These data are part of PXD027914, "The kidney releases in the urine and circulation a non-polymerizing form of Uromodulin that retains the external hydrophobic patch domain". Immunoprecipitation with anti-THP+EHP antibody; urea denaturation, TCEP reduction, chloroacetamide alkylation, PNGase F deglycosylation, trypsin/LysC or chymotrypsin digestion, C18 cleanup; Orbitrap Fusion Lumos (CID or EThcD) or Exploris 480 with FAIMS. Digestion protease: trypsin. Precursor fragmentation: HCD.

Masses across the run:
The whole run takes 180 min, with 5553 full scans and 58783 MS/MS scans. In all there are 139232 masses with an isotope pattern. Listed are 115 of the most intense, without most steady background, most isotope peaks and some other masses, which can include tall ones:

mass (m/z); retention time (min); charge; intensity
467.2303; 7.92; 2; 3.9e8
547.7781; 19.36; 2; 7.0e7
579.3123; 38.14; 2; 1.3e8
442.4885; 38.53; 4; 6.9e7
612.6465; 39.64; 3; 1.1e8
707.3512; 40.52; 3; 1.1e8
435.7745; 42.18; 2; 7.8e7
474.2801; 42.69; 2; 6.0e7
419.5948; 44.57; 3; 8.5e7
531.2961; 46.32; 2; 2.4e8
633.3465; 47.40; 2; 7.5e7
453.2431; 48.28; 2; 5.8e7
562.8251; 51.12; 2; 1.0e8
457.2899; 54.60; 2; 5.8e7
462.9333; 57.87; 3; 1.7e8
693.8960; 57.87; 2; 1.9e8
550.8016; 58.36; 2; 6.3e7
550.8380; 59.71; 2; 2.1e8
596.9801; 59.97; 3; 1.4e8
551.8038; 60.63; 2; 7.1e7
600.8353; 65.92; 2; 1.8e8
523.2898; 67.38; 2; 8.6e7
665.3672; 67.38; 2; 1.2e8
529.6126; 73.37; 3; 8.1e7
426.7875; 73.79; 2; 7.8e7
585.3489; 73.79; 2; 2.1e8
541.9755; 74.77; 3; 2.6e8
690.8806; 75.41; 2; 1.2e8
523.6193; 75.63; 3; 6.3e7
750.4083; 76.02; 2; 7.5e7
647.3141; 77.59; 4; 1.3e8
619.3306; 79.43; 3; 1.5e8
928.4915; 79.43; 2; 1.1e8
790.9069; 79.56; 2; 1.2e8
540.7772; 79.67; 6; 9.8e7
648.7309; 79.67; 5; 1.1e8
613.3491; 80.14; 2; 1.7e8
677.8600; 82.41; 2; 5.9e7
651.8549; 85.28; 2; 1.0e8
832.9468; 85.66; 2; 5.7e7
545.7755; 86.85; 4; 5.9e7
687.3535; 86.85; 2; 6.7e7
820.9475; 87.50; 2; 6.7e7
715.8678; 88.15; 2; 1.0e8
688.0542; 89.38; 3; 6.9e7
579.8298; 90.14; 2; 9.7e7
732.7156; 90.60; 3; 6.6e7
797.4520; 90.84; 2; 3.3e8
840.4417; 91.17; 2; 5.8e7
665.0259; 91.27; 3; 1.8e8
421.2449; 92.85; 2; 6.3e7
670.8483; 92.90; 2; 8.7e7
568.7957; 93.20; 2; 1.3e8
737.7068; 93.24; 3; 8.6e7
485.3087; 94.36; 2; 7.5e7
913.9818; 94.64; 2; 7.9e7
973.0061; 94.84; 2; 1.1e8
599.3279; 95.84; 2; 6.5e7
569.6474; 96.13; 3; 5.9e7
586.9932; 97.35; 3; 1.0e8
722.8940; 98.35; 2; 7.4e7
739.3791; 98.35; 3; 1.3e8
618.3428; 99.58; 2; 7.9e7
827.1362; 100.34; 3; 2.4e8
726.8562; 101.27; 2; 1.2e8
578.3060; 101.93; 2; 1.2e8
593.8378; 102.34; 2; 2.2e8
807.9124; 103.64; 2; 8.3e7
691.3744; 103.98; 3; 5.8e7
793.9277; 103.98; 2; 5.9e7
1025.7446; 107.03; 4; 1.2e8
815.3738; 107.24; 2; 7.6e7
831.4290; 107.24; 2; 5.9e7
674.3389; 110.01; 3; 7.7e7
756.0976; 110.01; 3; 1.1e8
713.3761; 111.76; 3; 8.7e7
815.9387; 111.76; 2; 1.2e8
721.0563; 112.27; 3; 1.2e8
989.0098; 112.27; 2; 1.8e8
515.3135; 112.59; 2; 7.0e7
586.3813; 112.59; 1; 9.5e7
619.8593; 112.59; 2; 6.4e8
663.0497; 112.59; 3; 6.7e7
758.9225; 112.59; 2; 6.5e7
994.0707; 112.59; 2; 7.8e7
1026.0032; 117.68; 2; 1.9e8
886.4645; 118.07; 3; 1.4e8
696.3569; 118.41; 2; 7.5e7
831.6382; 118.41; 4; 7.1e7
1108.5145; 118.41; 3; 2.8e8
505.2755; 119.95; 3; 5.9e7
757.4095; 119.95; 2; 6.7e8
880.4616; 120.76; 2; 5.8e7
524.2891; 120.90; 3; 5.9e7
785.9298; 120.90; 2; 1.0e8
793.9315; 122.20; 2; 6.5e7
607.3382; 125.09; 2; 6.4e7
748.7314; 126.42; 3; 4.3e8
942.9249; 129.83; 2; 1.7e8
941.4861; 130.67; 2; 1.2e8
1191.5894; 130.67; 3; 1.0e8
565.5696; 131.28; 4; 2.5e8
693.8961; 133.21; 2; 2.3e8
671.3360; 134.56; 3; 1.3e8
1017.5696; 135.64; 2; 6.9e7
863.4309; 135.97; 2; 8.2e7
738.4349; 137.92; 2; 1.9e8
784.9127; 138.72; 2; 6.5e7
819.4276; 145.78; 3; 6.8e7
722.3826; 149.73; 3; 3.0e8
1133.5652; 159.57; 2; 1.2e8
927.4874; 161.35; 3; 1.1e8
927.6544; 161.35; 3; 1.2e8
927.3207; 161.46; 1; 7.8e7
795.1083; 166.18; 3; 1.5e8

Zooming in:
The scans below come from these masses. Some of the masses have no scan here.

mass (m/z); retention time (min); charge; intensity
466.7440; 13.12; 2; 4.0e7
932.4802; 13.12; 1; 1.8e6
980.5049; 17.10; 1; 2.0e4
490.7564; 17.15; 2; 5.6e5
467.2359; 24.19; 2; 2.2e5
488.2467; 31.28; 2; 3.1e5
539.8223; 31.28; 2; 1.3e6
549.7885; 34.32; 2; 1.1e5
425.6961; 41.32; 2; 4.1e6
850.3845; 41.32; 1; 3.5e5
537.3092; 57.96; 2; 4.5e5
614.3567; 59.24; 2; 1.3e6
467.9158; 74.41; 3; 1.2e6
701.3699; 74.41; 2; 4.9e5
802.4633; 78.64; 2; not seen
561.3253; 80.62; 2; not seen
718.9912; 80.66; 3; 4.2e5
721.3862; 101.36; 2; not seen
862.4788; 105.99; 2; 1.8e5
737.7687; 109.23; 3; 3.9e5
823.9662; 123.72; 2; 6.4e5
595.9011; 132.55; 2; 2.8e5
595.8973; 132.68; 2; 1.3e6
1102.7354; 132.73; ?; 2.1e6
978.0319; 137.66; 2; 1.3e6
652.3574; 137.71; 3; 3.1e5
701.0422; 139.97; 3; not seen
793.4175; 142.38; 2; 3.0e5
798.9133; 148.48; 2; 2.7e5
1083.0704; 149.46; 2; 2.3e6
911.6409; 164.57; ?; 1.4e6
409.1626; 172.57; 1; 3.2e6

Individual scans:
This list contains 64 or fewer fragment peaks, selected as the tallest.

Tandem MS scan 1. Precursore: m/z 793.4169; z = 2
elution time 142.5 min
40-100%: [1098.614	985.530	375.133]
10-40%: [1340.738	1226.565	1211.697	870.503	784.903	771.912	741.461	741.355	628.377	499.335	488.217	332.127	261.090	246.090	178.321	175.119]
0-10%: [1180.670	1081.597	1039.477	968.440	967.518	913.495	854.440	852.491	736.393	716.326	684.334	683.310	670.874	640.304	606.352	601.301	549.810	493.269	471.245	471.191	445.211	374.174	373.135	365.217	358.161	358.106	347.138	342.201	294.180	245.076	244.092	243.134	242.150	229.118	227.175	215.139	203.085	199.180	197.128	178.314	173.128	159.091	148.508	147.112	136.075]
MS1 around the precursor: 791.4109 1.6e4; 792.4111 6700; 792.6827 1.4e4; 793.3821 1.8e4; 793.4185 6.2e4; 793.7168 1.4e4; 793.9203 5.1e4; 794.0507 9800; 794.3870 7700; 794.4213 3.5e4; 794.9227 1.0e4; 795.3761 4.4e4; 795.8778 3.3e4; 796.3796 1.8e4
Call: [Carbamyl]-AMEIIDELEPVKR (85%)
Ion assignments: 175.119 = y1 +R, 499.335 = y4 +PVK, 628.377 = y5 +E, 741.461 = y6 +L, 870.503 = y7 +E, 985.530 = y8 +D, 493.269 = y8++, 1098.614 = y9 +I, 549.810 = y9++, 1211.697 = y10 +I, 606.352 = y10++, 1340.738 = y11 +E, 670.874 = y11++, 736.393 = y12++ +M, 246.090 = b2 +[Carbamyl]-AM, 375.133 = b3 +E, 488.217 = b4 +I, 601.301 = b5 +I, 716.326 = b6 +D, 852.491 = y7-H2O, 967.518 = y8-H2O, 1081.597 = y9-NH3, 347.138 = a3, 784.903 = p-NH3++, 197.128 = int. PV, 199.180 = int. II-CO, 215.139 = int. EI-CO, 227.175 = int. II, 229.118 = int. ID, 243.134 = int. EI, 245.076 = int. DE, 261.090 = int. ME, 342.201 = int. IID, 358.161 = int. IDE, 374.174 = int. MEI, 471.245 = int. EIID

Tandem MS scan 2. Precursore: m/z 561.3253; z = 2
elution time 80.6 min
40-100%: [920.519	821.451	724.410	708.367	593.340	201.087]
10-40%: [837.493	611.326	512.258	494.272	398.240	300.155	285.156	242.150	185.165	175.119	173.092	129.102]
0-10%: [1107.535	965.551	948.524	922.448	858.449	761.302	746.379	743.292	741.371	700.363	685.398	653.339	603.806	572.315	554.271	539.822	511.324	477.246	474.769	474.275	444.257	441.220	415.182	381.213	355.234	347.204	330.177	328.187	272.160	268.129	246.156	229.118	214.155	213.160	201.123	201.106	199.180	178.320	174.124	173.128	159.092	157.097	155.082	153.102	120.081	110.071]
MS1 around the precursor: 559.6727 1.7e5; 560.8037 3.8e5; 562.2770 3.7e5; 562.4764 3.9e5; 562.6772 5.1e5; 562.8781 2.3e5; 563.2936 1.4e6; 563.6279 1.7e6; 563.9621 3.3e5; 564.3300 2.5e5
Call: [Carbamyl]-LQIIVAHER (85%)
Ion assignments: 175.119 = y1 +R, 441.220 = y3 +HE, 512.258 = y4 +A, 611.326 = y5 +V, 724.410 = y6 +I, 837.493 = y7 +I, 965.551 = y8 +Q, 157.097 = b1 +[Carbamyl]-L, 285.156 = b2 +Q, 398.240 = b3 +I, 511.324 = b4 +I, 948.524 = y8-NH3, 474.769 = y8-NH3++, 268.129 = b2-NH3, 381.213 = b3-NH3, 129.102 = a1, 355.234 = int. QII, 110.071 = imm(H)

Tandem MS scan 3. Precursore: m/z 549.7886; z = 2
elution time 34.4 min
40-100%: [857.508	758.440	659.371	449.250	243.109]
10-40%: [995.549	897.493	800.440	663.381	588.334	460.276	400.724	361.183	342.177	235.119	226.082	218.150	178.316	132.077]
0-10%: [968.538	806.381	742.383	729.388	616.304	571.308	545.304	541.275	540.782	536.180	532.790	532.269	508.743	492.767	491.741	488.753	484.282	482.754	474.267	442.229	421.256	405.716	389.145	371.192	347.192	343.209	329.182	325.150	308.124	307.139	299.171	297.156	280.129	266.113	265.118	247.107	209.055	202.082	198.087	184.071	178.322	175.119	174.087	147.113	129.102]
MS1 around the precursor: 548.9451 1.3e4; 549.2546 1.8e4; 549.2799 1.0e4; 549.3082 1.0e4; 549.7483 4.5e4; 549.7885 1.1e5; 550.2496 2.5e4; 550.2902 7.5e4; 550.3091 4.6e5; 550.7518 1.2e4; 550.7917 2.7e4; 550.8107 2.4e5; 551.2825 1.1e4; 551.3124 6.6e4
Call: NSPHLEVFR (99%)
Ion assignments: 175.119 = y1 +R, 421.256 = y3 +VF, 663.381 = y5 +LE, 800.440 = y6 +H, 400.724 = y6++, 897.493 = y7 +P, 449.250 = y7++, 492.767 = y8++ +S, 202.082 = b2 +NS, 184.071 = b2-H2O, 174.087 = a2, 540.782 = p-H2O++, 541.275 = p-NH3++
Probable co-eluting peptide: NQVVAQLEAK, charge 2, m/z 550.31; its peaks: 147.113 = y1, 218.150 = y2, 243.109 = b2, 342.177 = b3, 347.192 = y3, 460.276 = y4, 588.334 = y5, 659.371 = y6, 758.440 = y7, 857.508 = y8

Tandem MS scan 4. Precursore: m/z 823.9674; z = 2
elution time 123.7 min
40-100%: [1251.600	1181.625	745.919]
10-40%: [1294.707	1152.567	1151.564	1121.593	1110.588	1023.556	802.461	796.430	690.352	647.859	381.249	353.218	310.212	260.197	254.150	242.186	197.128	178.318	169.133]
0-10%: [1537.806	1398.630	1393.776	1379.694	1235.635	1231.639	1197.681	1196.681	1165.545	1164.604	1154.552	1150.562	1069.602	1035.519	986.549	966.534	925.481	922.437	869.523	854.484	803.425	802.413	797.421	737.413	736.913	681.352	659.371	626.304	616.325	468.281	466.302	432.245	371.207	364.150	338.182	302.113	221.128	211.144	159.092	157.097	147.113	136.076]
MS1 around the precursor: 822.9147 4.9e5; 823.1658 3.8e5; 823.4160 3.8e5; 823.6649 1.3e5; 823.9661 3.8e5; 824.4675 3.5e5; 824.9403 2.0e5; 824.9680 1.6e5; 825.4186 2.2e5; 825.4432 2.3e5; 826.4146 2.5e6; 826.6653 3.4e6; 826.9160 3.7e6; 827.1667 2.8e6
Call: [Carbamyl]-IPVIASGGIHNLGDIK (85%)
Ion assignments: 147.113 = y1 +K, 260.197 = y2 +I, 432.245 = y4 +GD, 659.371 = y6 +NL, 796.430 = y7 +H, 966.534 = y9 +GI, 1023.556 = y10 +G, 1110.588 = y11 +S, 1181.625 = y12 +A, 1294.707 = y13 +I, 647.859 = y13++, 1393.776 = y14 +V, 745.919 = y15++ +P, 157.097 = b1 +[Carbamyl]-I, 254.150 = b2 +P, 353.218 = b3 +V, 466.302 = b4 +I, 242.186 = y2-H2O, 1164.604 = y12-NH3, 736.913 = y15-H2O++, 737.413 = y15-NH3++, 1197.681 = b12-H2O, 169.133 = int. PV-CO, 197.128 = int. PV, 310.212 = int. PVI, 381.249 = int. PVIA, 468.281 = int. PVIAS

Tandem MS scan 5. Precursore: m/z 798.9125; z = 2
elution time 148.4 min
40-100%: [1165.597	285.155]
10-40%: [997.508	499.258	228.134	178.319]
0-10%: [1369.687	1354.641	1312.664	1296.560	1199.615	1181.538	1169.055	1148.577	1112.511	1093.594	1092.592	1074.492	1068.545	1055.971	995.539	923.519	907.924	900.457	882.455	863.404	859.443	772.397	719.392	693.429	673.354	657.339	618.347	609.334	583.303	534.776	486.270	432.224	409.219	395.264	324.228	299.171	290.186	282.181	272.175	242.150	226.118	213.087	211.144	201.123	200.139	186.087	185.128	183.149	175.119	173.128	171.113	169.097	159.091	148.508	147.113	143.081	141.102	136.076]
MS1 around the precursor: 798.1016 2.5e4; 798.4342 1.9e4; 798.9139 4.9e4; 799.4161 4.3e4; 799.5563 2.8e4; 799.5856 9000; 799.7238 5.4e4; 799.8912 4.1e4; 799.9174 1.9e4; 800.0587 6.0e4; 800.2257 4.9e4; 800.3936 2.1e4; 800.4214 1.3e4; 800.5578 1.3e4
Call: [Carbamyl]-ALGFPAPGAYSIYAR (90%)
Ion assignments: 175.119 = y1 +R, 409.219 = y3 +YA, 609.334 = y5 +SI, 772.397 = y6 +Y, 900.457 = y8 +GA, 997.508 = y9 +P, 499.258 = y9++, 1068.545 = y10 +A, 534.776 = y10++, 1165.597 = y11 +P, 583.303 = y11++, 1312.664 = y12 +F, 1369.687 = y13 +G, 228.134 = b2 +[Carbamyl]-AL, 285.155 = b3 +G, 432.224 = b4 +F, 1148.577 = y11-NH3, 200.139 = a2, 141.102 = int. PA-CO, 169.097 = int. PA, 171.113 = int. LG, 173.128 = int. SI-CO, 201.123 = int. SI, 226.118 = int. APG, 136.076 = imm(Y)

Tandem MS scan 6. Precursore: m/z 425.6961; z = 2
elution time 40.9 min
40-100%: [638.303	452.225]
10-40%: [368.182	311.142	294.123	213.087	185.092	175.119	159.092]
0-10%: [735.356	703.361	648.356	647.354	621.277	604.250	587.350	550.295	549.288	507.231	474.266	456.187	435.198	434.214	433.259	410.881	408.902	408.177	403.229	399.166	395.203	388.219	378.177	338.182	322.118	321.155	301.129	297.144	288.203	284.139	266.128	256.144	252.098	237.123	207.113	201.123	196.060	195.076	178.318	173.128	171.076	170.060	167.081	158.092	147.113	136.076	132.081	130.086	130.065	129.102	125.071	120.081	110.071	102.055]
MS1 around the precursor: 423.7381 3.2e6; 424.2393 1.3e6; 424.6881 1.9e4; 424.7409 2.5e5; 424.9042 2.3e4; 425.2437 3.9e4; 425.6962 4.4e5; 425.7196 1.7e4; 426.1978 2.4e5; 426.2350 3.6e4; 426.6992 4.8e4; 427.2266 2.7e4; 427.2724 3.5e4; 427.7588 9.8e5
Call: DPWGGYR (99%)
Ion assignments: 175.119 = y1 +R, 338.182 = y2 +Y, 395.203 = y3 +G, 452.225 = y4 +G, 638.303 = y5 +W, 735.356 = y6 +P, 368.182 = y6++, 213.087 = b2 +DP, 399.166 = b3 +W, 456.187 = b4 +G, 158.092 = y1-NH3, 321.155 = y2-NH3, 378.177 = y3-NH3, 434.214 = y4-H2O, 435.198 = y4-NH3, 621.277 = y5-NH3, 311.142 = y5-NH3++, 195.076 = b2-H2O, 185.092 = a2, 256.144 = int. PW-CO, 284.139 = int. PW, 301.129 = int. WGG, 136.076 = imm(Y), 159.092 = imm(W)

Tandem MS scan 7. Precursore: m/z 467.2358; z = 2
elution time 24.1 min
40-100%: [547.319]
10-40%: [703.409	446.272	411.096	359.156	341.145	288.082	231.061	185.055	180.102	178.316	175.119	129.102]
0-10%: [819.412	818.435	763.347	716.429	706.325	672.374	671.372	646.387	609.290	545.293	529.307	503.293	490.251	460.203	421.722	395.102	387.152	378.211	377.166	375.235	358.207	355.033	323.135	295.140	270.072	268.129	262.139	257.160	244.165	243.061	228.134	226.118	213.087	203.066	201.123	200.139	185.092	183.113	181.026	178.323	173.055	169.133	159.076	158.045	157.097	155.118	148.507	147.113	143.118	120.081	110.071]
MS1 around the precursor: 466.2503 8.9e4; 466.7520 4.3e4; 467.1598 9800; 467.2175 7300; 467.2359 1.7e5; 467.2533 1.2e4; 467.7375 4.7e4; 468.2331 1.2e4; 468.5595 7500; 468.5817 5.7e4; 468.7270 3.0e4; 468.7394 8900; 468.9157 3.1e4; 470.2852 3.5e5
Call: N[Deamidated]DGVTATVR (99%)
Ion assignments: 175.119 = y1 +R, 375.235 = y3 +TV, 446.272 = y4 +A, 547.319 = y5 +T, 646.387 = y6 +V, 703.409 = y7 +G, 818.435 = y8 +D, 231.061 = b2 +N[Deamidated]D, 288.082 = b3 +G, 387.152 = b4 +V, 257.160 = y2-NH3, 358.207 = y3-NH3, 529.307 = y5-H2O, 270.072 = b3-H2O, 203.066 = a2, 359.156 = a4, 129.102 = int. GV-CO, 157.097 = int. GV, 173.055 = int. DG, 183.113 = int. VT-H2O, 201.123 = int. VT

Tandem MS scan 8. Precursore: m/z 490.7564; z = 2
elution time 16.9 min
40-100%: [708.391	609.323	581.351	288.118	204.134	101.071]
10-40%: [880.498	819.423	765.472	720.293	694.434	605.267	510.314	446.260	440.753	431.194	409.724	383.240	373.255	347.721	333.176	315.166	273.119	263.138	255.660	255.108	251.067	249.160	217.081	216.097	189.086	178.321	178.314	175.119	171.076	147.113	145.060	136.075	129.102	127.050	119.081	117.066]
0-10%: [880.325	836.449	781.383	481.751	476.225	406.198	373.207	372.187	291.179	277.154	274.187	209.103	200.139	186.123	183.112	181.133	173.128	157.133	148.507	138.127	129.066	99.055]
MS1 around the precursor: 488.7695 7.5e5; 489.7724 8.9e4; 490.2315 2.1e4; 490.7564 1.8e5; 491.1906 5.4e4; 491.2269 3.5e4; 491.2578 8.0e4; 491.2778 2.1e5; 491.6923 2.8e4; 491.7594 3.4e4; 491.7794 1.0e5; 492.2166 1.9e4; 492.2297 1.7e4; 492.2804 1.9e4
Call: GSQVYIEGK (99%)
Ion assignments: 147.113 = y1 +K, 204.134 = y2 +G, 333.176 = y3 +E, 446.260 = y4 +I, 609.323 = y5 +Y, 708.391 = y6 +V, 836.449 = y7 +Q, 145.060 = b2 +GS, 273.119 = b3 +Q, 372.187 = b4 +V, 129.102 = y1-H2O, 186.123 = y2-H2O, 315.166 = y3-H2O, 819.423 = y7-NH3, 409.724 = y7-H2O++, 127.050 = b2-H2O, 255.108 = b3-H2O, 117.066 = a2, 481.751 = p-H2O++, 406.198 = int. YIE, 101.071 = imm(Q), 136.075 = imm(Y)

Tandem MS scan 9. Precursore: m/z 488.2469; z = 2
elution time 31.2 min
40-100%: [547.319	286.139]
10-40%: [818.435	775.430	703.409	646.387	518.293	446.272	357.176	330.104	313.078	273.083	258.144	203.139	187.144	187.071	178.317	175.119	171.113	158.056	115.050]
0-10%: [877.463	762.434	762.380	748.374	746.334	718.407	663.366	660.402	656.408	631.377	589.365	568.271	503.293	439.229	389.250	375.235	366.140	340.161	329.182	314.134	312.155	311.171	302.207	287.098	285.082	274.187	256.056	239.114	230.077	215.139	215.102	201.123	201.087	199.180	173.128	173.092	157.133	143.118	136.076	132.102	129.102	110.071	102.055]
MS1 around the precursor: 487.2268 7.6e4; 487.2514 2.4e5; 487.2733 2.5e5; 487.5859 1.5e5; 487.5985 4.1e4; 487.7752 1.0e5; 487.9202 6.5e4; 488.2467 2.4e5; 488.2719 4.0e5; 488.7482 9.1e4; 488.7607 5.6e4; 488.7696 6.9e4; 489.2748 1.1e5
Relative to scan 7, this peptide measures about 42.02 Da heavier. Recurring here: scan 7's y1, y3, y4, y5, y6, y7 and y8. Shifted by that mass: scan 7's b2 to 273.083, b3 to 330.104.
Call: [Carbamyl]-NDGVTATVR (85%)
Ion assignments: 175.119 = y1 +R, 274.187 = y2 +V, 375.235 = y3 +T, 446.272 = y4 +A, 547.319 = y5 +T, 646.387 = y6 +V, 703.409 = y7 +G, 818.435 = y8 +D, 158.056 = b1 +[Carbamyl]-N, 273.083 = b2 +D, 330.104 = b3 +G, 256.056 = b2-NH3, 313.078 = b3-NH3, 258.144 = int. GVT, 329.182 = int. GVTA

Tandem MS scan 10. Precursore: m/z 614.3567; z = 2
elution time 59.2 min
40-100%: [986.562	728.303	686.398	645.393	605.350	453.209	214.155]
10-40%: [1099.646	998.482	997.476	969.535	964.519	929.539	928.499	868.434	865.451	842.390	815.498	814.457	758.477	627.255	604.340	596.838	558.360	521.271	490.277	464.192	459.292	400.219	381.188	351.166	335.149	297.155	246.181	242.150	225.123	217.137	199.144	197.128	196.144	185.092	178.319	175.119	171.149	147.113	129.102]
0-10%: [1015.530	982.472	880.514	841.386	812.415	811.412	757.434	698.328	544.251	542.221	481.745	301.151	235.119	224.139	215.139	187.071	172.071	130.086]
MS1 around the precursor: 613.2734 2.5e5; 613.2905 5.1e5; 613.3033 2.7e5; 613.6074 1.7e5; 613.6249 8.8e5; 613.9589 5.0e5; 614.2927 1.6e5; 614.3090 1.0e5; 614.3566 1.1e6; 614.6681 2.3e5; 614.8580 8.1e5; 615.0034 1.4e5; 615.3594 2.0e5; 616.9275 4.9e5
Call: QLGNGISVNVVK (99%)
Ion assignments: 147.113 = y1 +K, 246.181 = y2 +V, 459.292 = y4 +NV, 558.360 = y5 +V, 645.393 = y6 +S, 758.477 = y7 +I, 815.498 = y8 +G, 929.539 = y9 +N, 986.562 = y10 +G, 1099.646 = y11 +L, 242.150 = b2 +QL, 129.102 = y1-H2O, 130.086 = y1-NH3, 969.535 = y10-NH3, 224.139 = b2-H2O, 225.123 = b2-NH3, 453.209 = b5-NH3, 865.451 = b9-H2O, 964.519 = b10-H2O, 214.155 = a2, 605.350 = p-H2O++, 171.149 = int. VV-CO, 172.071 = int. GN, 199.144 = int. VV, 301.151 = int. SVN, 400.219 = int. SVNV

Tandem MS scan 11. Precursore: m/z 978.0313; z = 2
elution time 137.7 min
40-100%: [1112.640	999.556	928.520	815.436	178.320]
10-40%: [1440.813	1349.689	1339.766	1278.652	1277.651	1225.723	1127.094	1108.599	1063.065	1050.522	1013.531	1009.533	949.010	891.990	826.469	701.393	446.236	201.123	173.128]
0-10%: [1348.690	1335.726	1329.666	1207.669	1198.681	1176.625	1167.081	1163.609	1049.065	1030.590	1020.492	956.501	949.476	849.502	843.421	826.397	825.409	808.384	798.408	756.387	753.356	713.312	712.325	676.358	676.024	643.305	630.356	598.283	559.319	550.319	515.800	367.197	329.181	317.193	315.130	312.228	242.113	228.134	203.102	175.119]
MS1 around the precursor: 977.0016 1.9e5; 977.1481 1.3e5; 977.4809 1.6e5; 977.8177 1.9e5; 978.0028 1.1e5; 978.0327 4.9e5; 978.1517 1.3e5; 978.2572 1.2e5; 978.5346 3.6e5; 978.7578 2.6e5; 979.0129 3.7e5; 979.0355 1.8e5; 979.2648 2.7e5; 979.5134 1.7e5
Call: SIADQTNLLALNAAIEAAR (99%)
Ion assignments: 175.119 = y1 +R, 317.193 = y3 +AA, 446.236 = y4 +E, 559.319 = y5 +I, 630.356 = y6 +A, 701.393 = y7 +A, 815.436 = y8 +N, 928.520 = y9 +L, 999.556 = y10 +A, 1112.640 = y11 +L, 1225.723 = y12 +L, 1339.766 = y13 +N, 1440.813 = y14 +T, 201.123 = b2 +SI, 843.421 = b8, 956.501 = b9 +L, 798.408 = y8-NH3, 598.283 = b6-H2O, 712.325 = b7-H2O, 713.312 = b7-NH3, 825.409 = b8-H2O, 826.397 = b8-NH3, 1009.533 = b10-H2O, 173.128 = a2, 228.134 = int. NL, 315.130 = int. ADQ, 329.181 = int. TNL

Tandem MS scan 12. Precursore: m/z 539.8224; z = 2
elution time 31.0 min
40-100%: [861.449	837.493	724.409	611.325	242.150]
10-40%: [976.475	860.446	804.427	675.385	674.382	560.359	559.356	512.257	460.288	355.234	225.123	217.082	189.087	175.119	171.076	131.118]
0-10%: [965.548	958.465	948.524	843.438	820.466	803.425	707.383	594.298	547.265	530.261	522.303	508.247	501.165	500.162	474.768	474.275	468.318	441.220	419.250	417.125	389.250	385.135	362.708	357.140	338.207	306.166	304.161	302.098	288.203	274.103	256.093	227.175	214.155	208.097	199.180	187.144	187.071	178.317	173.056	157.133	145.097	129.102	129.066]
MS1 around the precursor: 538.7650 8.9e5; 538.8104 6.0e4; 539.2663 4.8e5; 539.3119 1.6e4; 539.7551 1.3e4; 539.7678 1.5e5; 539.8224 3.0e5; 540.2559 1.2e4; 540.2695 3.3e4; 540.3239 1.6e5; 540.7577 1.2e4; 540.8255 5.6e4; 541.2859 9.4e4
Compared with scan 2, the neutral mass is about 43.01 Da lighter. The peaks in common include that scan's y1, y3, y4, y5, y6, y7 and y8. Shifted by that mass: that scan's b2 to 242.150, b3 to 355.234, b4 to 468.318.
Call: LQIIVAHER (99%)
Ion assignments: 175.119 = y1 +R, 304.161 = y2 +E, 441.220 = y3 +H, 512.257 = y4 +A, 611.325 = y5 +V, 306.166 = y5++, 724.409 = y6 +I, 362.708 = y6++, 837.493 = y7 +I, 419.250 = y7++, 965.548 = y8 +Q, 242.150 = b2 +LQ, 355.234 = b3 +I, 468.318 = b4 +I, 594.298 = y5-NH3, 707.383 = y6-NH3, 820.466 = y7-NH3, 948.524 = y8-NH3, 474.275 = y8-H2O++, 474.768 = y8-NH3++, 225.123 = b2-NH3, 338.207 = b3-NH3, 214.155 = a2, 199.180 = int. II-CO, 227.175 = int. II
Probable co-eluting peptide: TDGEDVATLR, charge 2, m/z 538.77; its peaks: 217.082 = b2, 274.103 = b3, 288.203 = y2, 389.250 = y3, 460.288 = y4, 559.356 = y5, 674.382 = y6, 803.425 = y7, 860.446 = y8

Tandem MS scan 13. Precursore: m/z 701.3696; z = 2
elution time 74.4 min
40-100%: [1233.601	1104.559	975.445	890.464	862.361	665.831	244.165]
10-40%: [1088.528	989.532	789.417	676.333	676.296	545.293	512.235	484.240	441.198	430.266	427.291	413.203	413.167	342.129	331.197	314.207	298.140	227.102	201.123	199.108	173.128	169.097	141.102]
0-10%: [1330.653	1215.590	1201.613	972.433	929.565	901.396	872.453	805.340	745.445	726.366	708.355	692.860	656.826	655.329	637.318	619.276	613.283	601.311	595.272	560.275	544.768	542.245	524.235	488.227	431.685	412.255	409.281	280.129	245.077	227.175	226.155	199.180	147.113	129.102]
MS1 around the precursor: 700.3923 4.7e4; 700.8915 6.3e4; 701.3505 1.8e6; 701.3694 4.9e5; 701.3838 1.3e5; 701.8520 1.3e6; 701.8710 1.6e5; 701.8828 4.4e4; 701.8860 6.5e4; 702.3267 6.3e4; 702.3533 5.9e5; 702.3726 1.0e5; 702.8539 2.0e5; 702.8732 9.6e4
Call: SLLLLGEGHC[Carbamidomethyl]FR (99%)
Ion assignments: 619.276 = y4, 676.296 = y5 +G, 805.340 = y6 +E, 862.361 = y7 +G, 431.685 = y7++, 975.445 = y8 +L, 488.227 = y8++, 1088.528 = y9 +L, 544.768 = y9++, 1201.613 = y10 +L, 601.311 = y10++, 201.123 = b2 +SL, 314.207 = b3 +L, 427.291 = b4 +L, 409.281 = b4-H2O, 173.128 = a2, 692.860 = p-NH3++
Probable co-eluting peptide: APEDVTLMDVSPK, charge 2, m/z 701.35; its peaks: 147.113 = y1, 169.097 = b2, 244.165 = y2, 298.140 = b3, 331.197 = y3, 413.167 = b4, 430.266 = y4, 512.235 = b5, 545.293 = y5, 613.283 = b6, 676.333 = y6, 726.366 = b7, 789.417 = y7, 890.464 = y8, 972.433 = b9, 989.532 = y9, 1104.559 = y10, 1233.601 = y11, 1330.653 = y12

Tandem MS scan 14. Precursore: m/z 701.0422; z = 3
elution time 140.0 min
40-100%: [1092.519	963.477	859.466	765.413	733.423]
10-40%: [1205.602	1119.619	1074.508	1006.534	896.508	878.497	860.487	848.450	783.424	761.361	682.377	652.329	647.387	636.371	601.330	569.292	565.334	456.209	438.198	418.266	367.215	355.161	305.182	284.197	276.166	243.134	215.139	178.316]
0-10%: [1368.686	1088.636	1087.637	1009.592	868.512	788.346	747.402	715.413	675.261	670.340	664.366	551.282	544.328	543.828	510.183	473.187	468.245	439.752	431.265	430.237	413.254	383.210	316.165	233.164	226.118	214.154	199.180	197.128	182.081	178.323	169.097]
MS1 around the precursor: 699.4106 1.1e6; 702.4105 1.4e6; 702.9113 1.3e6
Call: no reliable match

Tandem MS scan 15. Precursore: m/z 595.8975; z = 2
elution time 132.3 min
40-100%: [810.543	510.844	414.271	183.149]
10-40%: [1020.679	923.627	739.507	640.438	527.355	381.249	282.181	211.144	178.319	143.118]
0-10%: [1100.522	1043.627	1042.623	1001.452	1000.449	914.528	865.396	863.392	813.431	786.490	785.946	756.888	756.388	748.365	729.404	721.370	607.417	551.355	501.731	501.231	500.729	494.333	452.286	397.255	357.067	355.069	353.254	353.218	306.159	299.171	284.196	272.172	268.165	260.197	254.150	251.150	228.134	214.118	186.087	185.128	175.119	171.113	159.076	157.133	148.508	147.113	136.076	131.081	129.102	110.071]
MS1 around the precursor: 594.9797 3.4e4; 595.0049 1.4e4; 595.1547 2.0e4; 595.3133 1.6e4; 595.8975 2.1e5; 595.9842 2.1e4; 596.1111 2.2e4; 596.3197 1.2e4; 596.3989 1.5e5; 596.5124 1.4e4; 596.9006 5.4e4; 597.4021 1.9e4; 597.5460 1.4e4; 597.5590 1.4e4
Call: AVPLAVLLPGLK (99%)
Ion assignments: 147.113 = y1 +K, 260.197 = y2 +L, 414.271 = y4 +PG, 527.355 = y5 +L, 640.438 = y6 +L, 739.507 = y7 +V, 810.543 = y8 +A, 923.627 = y9 +L, 1020.679 = y10 +P, 510.844 = y10++, 171.113 = b2 +AV, 268.165 = b3 +P, 381.249 = b4 +L, 452.286 = b5 +A, 551.355 = b6 +V, 129.102 = y1-H2O, 143.118 = a2, 353.254 = a4, 157.133 = int. LA-CO, 183.149 = int. PL-CO, 185.128 = int. LA, 211.144 = int. PL, 282.181 = int. PLA, 284.196 = int. LAV, 494.333 = int. PLAVL, 607.417 = int. PLAVLL

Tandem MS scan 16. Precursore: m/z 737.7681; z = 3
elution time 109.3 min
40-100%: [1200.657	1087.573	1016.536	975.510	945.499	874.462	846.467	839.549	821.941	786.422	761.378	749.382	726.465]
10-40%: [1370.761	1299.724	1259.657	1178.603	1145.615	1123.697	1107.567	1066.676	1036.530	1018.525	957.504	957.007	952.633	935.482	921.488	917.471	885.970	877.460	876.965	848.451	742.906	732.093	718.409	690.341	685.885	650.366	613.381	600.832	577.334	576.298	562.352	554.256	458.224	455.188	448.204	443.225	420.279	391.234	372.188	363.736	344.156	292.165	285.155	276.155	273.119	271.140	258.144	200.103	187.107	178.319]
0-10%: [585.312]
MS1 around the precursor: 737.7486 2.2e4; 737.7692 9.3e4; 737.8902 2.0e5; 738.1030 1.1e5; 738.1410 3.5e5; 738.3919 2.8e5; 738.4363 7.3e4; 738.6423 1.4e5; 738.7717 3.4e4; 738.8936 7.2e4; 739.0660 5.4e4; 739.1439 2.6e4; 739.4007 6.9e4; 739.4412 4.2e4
Call: RFPVIILINGIEGAGKGETVK (90%)
Ion assignments: 718.409 = y7, 846.467 = y9 +GA, 975.510 = y10 +E, 1145.615 = y12 +GI, 1259.657 = y13 +N, 613.381 = b5, 726.465 = b6 +I, 363.736 = b6++, 839.549 = b7 +L, 420.279 = b7++, 952.633 = b8 +I, 1066.676 = b9 +N, 1123.697 = b10 +G, 562.352 = b10++, 258.144 = y5-H2O++, 957.504 = y10-H2O, 732.093 = p-NH3+++, 285.155 = int. ING, 372.188 = int. GKGE
Probable co-eluting peptide: YKVSVGDVSTAAQASNAVLAAAIANKGDEK, charge 4, m/z 737.89; its peaks: 276.155 = y2, 292.165 = b2, 391.234 = b3, 448.204 = y4, 576.298 = y5, 577.334 = b5, 690.341 = y6, 749.382 = b7, 761.378 = y7, 848.451 = b8, 874.462 = y8, 935.482 = b9, 945.499 = y9, 1016.536 = y10, 1036.530 = b10, 1087.573 = y11, 1107.567 = b11, 1178.603 = b12, 1200.657 = y12, 1299.724 = y13, 1370.761 = y14

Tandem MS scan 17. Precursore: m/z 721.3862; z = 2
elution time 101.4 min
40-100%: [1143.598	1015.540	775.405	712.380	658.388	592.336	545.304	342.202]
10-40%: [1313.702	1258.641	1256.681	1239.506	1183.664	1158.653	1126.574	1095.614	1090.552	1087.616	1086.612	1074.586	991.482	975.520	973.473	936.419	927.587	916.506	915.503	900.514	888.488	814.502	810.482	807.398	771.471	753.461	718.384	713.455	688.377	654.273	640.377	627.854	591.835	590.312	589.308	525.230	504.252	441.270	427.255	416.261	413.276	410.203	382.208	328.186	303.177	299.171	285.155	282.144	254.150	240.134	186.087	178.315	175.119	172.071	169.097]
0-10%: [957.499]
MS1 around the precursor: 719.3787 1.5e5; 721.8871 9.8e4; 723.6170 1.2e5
Call: QGLQDELLELQR (99%)
Ion assignments: 175.119 = y1 +R, 303.177 = y2 +Q, 416.261 = y3 +L, 545.304 = y4 +E, 658.388 = y5 +L, 771.471 = y6 +L, 900.514 = y7 +E, 1015.540 = y8 +D, 1143.598 = y9 +Q, 1256.681 = y10 +L, 1313.702 = y11 +G, 186.087 = b2 +QG, 299.171 = b3 +L, 640.377 = y5-H2O, 753.461 = y6-H2O, 1126.574 = y9-NH3, 282.144 = b3-NH3, 410.203 = b4-NH3, 525.230 = b5-NH3, 654.273 = b6-NH3, 712.380 = p-H2O++
Probable co-eluting peptide: RTDISSFPSVVSIGTINGGTR, charge 3, m/z 722.05; its peaks: 504.252 = y5, 718.384 = y7, 775.405 = y8, 807.398 = b7, 888.488 = y9, 975.520 = y10, 991.482 = b9, 1074.586 = y11, 1090.552 = b10

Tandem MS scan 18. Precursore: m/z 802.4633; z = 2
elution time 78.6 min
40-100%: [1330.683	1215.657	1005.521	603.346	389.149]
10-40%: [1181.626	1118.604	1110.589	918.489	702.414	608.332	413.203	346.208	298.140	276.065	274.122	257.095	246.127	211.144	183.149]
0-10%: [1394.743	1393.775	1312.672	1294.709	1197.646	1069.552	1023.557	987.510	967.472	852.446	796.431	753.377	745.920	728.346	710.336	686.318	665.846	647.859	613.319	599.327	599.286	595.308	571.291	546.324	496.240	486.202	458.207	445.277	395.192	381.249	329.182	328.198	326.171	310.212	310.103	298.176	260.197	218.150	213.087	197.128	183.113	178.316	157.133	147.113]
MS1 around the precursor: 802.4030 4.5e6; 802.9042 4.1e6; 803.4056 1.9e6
Relative to scan 4, the neutral mass is about 43.01 Da lighter. The peaks in common include that scan's y7, y10, y11, y12, y13, y13++, y14 and y15++. Shifted by that mass: scan 4's b2 to 211.144, b3 to 310.212.
Call: IPVIASGGIHNLGDIK (90%)
Ion assignments: 147.113 = y1 +K, 260.197 = y2 +I, 796.431 = y7, 1023.557 = y10 +GGI, 1110.589 = y11 +S, 1181.626 = y12 +A, 1294.709 = y13 +I, 647.859 = y13++, 1393.775 = y14 +V, 745.920 = y15++ +P, 211.144 = b2 +IP, 310.212 = b3 +V, 183.149 = a2
Probable co-eluting peptide: LC[Carbamidomethyl]DPLSDTVGTVQAK, charge 2, m/z 802.40; its peaks: 218.150 = y2, 274.122 = b2, 346.208 = y3, 389.149 = b3, 445.277 = y4, 486.202 = b4, 546.324 = y5, 599.286 = b5, 603.346 = y6, 686.318 = b6, 702.414 = y7, 918.489 = y9, 1005.521 = y10, 1118.604 = y11, 1215.657 = y12, 1330.683 = y13

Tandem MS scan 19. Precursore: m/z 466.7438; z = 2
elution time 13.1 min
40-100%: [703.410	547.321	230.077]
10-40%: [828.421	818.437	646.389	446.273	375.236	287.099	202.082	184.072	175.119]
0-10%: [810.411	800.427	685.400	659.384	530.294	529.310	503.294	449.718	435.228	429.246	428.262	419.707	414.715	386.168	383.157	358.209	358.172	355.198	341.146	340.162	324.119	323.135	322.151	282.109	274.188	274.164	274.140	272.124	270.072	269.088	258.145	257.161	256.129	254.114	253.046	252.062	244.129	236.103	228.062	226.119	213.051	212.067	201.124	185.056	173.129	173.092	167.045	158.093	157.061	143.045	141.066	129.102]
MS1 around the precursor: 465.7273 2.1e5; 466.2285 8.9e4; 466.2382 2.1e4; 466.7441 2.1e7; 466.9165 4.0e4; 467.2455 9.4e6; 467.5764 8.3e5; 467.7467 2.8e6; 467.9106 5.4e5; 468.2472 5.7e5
Compared with scan 7, this peptide measures about 0.98 Da lighter. Recurring here: scan 7's y1, y3, y4, y5, y6, y7 and y8. Shifted by that mass: scan 7's b2 to 230.077, b3 to 287.099, b4 to 386.168.
Call: NDGVTATVR (99%)
Ion assignments: 175.119 = y1 +R, 274.188 = y2 +V, 375.236 = y3 +T, 446.273 = y4 +A, 547.321 = y5 +T, 274.164 = y5++, 646.389 = y6 +V, 703.410 = y7 +G, 818.437 = y8 +D, 230.077 = b2 +ND, 287.099 = b3 +G, 386.168 = b4 +V, 158.093 = y1-NH3, 257.161 = y2-NH3, 358.209 = y3-NH3, 428.262 = y4-H2O, 429.246 = y4-NH3, 529.310 = y5-H2O, 530.294 = y5-NH3, 685.400 = y7-H2O, 800.427 = y8-H2O, 212.067 = b2-H2O, 213.051 = b2-NH3, 269.088 = b3-H2O, 270.072 = b3-NH3, 202.082 = a2, 358.172 = a4, 173.092 = int. TA, 173.129 = int. VT-CO, 201.124 = int. VT, 256.129 = int. TAT-H2O, 258.145 = int. GVT, 272.124 = int. DGV, 274.140 = int. TAT

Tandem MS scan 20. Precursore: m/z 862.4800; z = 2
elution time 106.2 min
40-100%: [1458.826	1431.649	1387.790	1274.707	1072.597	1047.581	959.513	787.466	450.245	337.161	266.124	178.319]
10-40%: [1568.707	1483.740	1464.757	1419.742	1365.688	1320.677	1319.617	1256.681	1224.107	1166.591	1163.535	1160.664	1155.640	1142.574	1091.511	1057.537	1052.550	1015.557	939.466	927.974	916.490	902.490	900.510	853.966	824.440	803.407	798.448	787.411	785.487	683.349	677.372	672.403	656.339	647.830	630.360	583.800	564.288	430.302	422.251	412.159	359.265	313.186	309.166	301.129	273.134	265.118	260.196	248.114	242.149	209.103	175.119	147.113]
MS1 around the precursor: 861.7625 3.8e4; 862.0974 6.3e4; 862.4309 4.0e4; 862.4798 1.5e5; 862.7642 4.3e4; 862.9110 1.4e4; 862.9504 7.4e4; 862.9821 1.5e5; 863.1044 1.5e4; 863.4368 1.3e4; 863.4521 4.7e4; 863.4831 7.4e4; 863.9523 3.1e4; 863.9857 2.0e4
Call: AGHALNLFDLNQAVLK (99%)
Ion assignments: 147.113 = y1 +K, 260.196 = y2 +L, 359.265 = y3 +V, 430.302 = y4 +A, 672.403 = y6 +NQ, 785.487 = y7 +L, 900.510 = y8 +D, 1047.581 = y9 +F, 1160.664 = y10 +L, 1274.707 = y11 +N, 1387.790 = y12 +L, 1458.826 = y13 +A, 798.448 = y14++ +H, 266.124 = b3 +AGH, 337.161 = b4 +A, 450.245 = b5 +L, 564.288 = b6 +N, 677.372 = b7 +L, 824.440 = b8 +F, 939.466 = b9 +D, 1052.550 = b10 +L, 1166.591 = b11 +N, 583.800 = b11++, 647.830 = b12++ +Q, 1365.688 = b13 +A, 683.349 = b13++, 1464.757 = b14 +V, 248.114 = b3-H2O, 309.166 = a4, 422.251 = a5, 853.966 = p-NH3++, 209.103 = int. HA

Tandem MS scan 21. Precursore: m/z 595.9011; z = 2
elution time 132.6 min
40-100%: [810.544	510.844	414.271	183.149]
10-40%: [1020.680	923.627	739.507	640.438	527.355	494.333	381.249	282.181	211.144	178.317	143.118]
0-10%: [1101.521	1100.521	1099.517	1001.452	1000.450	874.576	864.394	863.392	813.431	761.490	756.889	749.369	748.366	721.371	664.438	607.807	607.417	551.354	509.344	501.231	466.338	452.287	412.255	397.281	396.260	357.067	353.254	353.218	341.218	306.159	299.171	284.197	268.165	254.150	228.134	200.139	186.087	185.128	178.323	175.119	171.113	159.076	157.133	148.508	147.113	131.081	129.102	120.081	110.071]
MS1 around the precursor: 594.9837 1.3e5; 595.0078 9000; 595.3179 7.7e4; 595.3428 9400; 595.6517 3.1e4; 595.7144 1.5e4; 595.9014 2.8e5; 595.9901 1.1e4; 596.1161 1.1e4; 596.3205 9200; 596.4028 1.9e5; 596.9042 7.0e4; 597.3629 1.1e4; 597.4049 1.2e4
The same precursor as scan 15 and at about the same time. Shared peaks include scan 15's y4, y5, y6, y7, y8, y9, y10 and y10++.
Call: AVPLAVLLPGLK (90%)
Ion assignments: 147.113 = y1 +K, 414.271 = y4 +PGL, 527.355 = y5 +L, 640.438 = y6 +L, 739.507 = y7 +V, 810.544 = y8 +A, 923.627 = y9 +L, 1020.680 = y10 +P, 510.844 = y10++, 171.113 = b2 +AV, 268.165 = b3 +P, 381.249 = b4 +L, 452.287 = b5 +A, 551.354 = b6 +V, 664.438 = b7 +L, 874.576 = b9 +LP, 129.102 = y1-H2O, 396.260 = y4-H2O, 143.118 = a2, 353.254 = a4, 157.133 = int. LA-CO, 183.149 = int. PL-CO, 185.128 = int. LA, 211.144 = int. PL, 282.181 = int. PLA, 284.197 = int. LAV, 397.281 = int. LAVL, 494.333 = int. PLAVL, 607.417 = int. PLAVLL
Probable co-eluting peptide: GTLANLLVHDALEEMR, charge 3, m/z 594.65; its peaks: 159.076 = b2, 175.119 = y1, 306.159 = y2, 748.366 = y6, 863.392 = y7, 1000.450 = y8, 1099.517 = y9

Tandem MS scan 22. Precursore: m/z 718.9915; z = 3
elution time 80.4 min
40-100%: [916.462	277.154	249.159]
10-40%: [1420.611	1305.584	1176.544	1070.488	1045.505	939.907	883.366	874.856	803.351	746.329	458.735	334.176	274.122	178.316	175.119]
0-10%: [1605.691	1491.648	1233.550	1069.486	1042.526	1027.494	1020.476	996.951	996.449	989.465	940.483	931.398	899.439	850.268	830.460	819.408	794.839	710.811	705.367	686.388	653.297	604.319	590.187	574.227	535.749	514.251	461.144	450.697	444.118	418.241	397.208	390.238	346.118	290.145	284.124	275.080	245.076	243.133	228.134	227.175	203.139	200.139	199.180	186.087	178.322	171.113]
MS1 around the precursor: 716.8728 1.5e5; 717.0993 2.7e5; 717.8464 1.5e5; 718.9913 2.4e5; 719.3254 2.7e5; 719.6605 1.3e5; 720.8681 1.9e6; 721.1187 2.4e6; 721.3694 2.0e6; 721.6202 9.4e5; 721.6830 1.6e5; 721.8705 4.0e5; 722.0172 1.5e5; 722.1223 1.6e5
Call: YLLC[Carbamidomethyl]NADEMEPNTWKDR (99%)
Ion assignments: 175.119 = y1 +R, 290.145 = y2 +D, 418.241 = y3 +K, 604.319 = y4 +W, 705.367 = y5 +T, 819.408 = y6 +N, 916.462 = y7 +P, 458.735 = y7++, 1045.505 = y8 +E, 1176.544 = y9 +M, 1305.584 = y10 +E, 653.297 = y10++, 1420.611 = y11 +D, 710.811 = y11++, 1491.648 = y12 +A, 746.329 = y12++, 1605.691 = y13 +N, 803.351 = y13++, 883.366 = y14++ +C[Carbamidomethyl], 939.907 = y15++ +L, 996.449 = y16++ +L, 277.154 = b2 +YL, 390.238 = b3 +L, 899.439 = y7-NH3, 1027.494 = y8-H2O, 514.251 = y8-H2O++, 794.839 = y13-NH3++, 874.856 = y14-NH3++, 931.398 = y15-NH3++, 249.159 = a2, 186.087 = int. NA, 199.180 = int. LL-CO, 227.175 = int. LL, 245.076 = int. DE, 274.122 = int. LC[Carbamidomethyl], 275.080 = int. C[Carbamidomethyl]N, 346.118 = int. C[Carbamidomethyl]NA, 461.144 = int. C[Carbamidomethyl]NAD, 996.951 = y16++ M+1

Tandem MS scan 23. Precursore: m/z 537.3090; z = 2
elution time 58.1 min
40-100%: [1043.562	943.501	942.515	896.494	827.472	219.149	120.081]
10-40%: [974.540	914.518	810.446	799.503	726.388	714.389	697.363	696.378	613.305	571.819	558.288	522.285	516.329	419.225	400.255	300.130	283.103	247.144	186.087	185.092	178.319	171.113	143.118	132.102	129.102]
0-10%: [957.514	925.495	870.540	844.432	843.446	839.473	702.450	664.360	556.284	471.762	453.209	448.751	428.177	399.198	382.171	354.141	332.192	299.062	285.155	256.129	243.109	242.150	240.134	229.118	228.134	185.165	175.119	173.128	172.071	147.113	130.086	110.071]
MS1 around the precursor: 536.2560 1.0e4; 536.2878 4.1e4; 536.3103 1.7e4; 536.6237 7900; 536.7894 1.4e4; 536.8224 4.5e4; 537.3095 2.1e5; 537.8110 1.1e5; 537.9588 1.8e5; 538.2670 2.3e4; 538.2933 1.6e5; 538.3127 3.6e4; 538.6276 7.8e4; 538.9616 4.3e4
Call: VFLRPGTGNI (99%)
Ion assignments: 132.102 = y1 +I, 558.288 = y6, 714.389 = y7 +R, 827.472 = y8 +L, 974.540 = y9 +F, 247.144 = b2 +VF, 516.329 = b4 +LR, 942.515 = b9, 471.762 = b9++, 228.134 = y2-H2O, 229.118 = y2-NH3, 285.155 = y3-H2O, 696.378 = y7-H2O, 697.363 = y7-NH3, 957.514 = y9-NH3, 925.495 = b9-NH3, 219.149 = a2, 914.518 = a9, 172.071 = int. GN, 256.129 = int. PGT, 120.081 = imm(F)

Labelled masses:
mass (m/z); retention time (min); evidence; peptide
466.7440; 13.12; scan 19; NDGVTATVR
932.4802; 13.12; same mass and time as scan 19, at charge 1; NDGVTATVR
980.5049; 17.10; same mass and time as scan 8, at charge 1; GSQVYIEGK
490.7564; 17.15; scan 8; GSQVYIEGK
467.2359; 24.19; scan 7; N[Deamidated]DGVTATVR
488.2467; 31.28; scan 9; [Carbamyl]-NDGVTATVR
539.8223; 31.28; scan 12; LQIIVAHER
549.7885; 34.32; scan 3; NSPHLEVFR
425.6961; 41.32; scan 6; DPWGGYR
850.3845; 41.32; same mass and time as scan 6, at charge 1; DPWGGYR
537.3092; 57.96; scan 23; VFLRPGTGNI
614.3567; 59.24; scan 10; QLGNGISVNVVK
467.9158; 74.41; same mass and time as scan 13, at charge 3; SLLLLGEGHC[Carbamidomethyl]FR
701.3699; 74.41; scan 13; SLLLLGEGHC[Carbamidomethyl]FR
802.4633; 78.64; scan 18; IPVIASGGIHNLGDIK
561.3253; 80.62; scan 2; [Carbamyl]-LQIIVAHER
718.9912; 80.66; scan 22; YLLC[Carbamidomethyl]NADEMEPNTWKDR
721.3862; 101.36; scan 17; QGLQDELLELQR
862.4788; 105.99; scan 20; AGHALNLFDLNQAVLK
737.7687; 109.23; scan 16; RFPVIILINGIEGAGKGETVK
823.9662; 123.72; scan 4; [Carbamyl]-IPVIASGGIHNLGDIK
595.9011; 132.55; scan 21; AVPLAVLLPGLK
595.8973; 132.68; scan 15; AVPLAVLLPGLK
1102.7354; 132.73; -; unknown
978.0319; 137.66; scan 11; SIADQTNLLALNAAIEAAR
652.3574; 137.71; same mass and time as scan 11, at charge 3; SIADQTNLLALNAAIEAAR
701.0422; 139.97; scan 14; unknown
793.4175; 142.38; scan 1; [Carbamyl]-AMEIIDELEPVKR
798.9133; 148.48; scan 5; [Carbamyl]-ALGFPAPGAYSIYAR
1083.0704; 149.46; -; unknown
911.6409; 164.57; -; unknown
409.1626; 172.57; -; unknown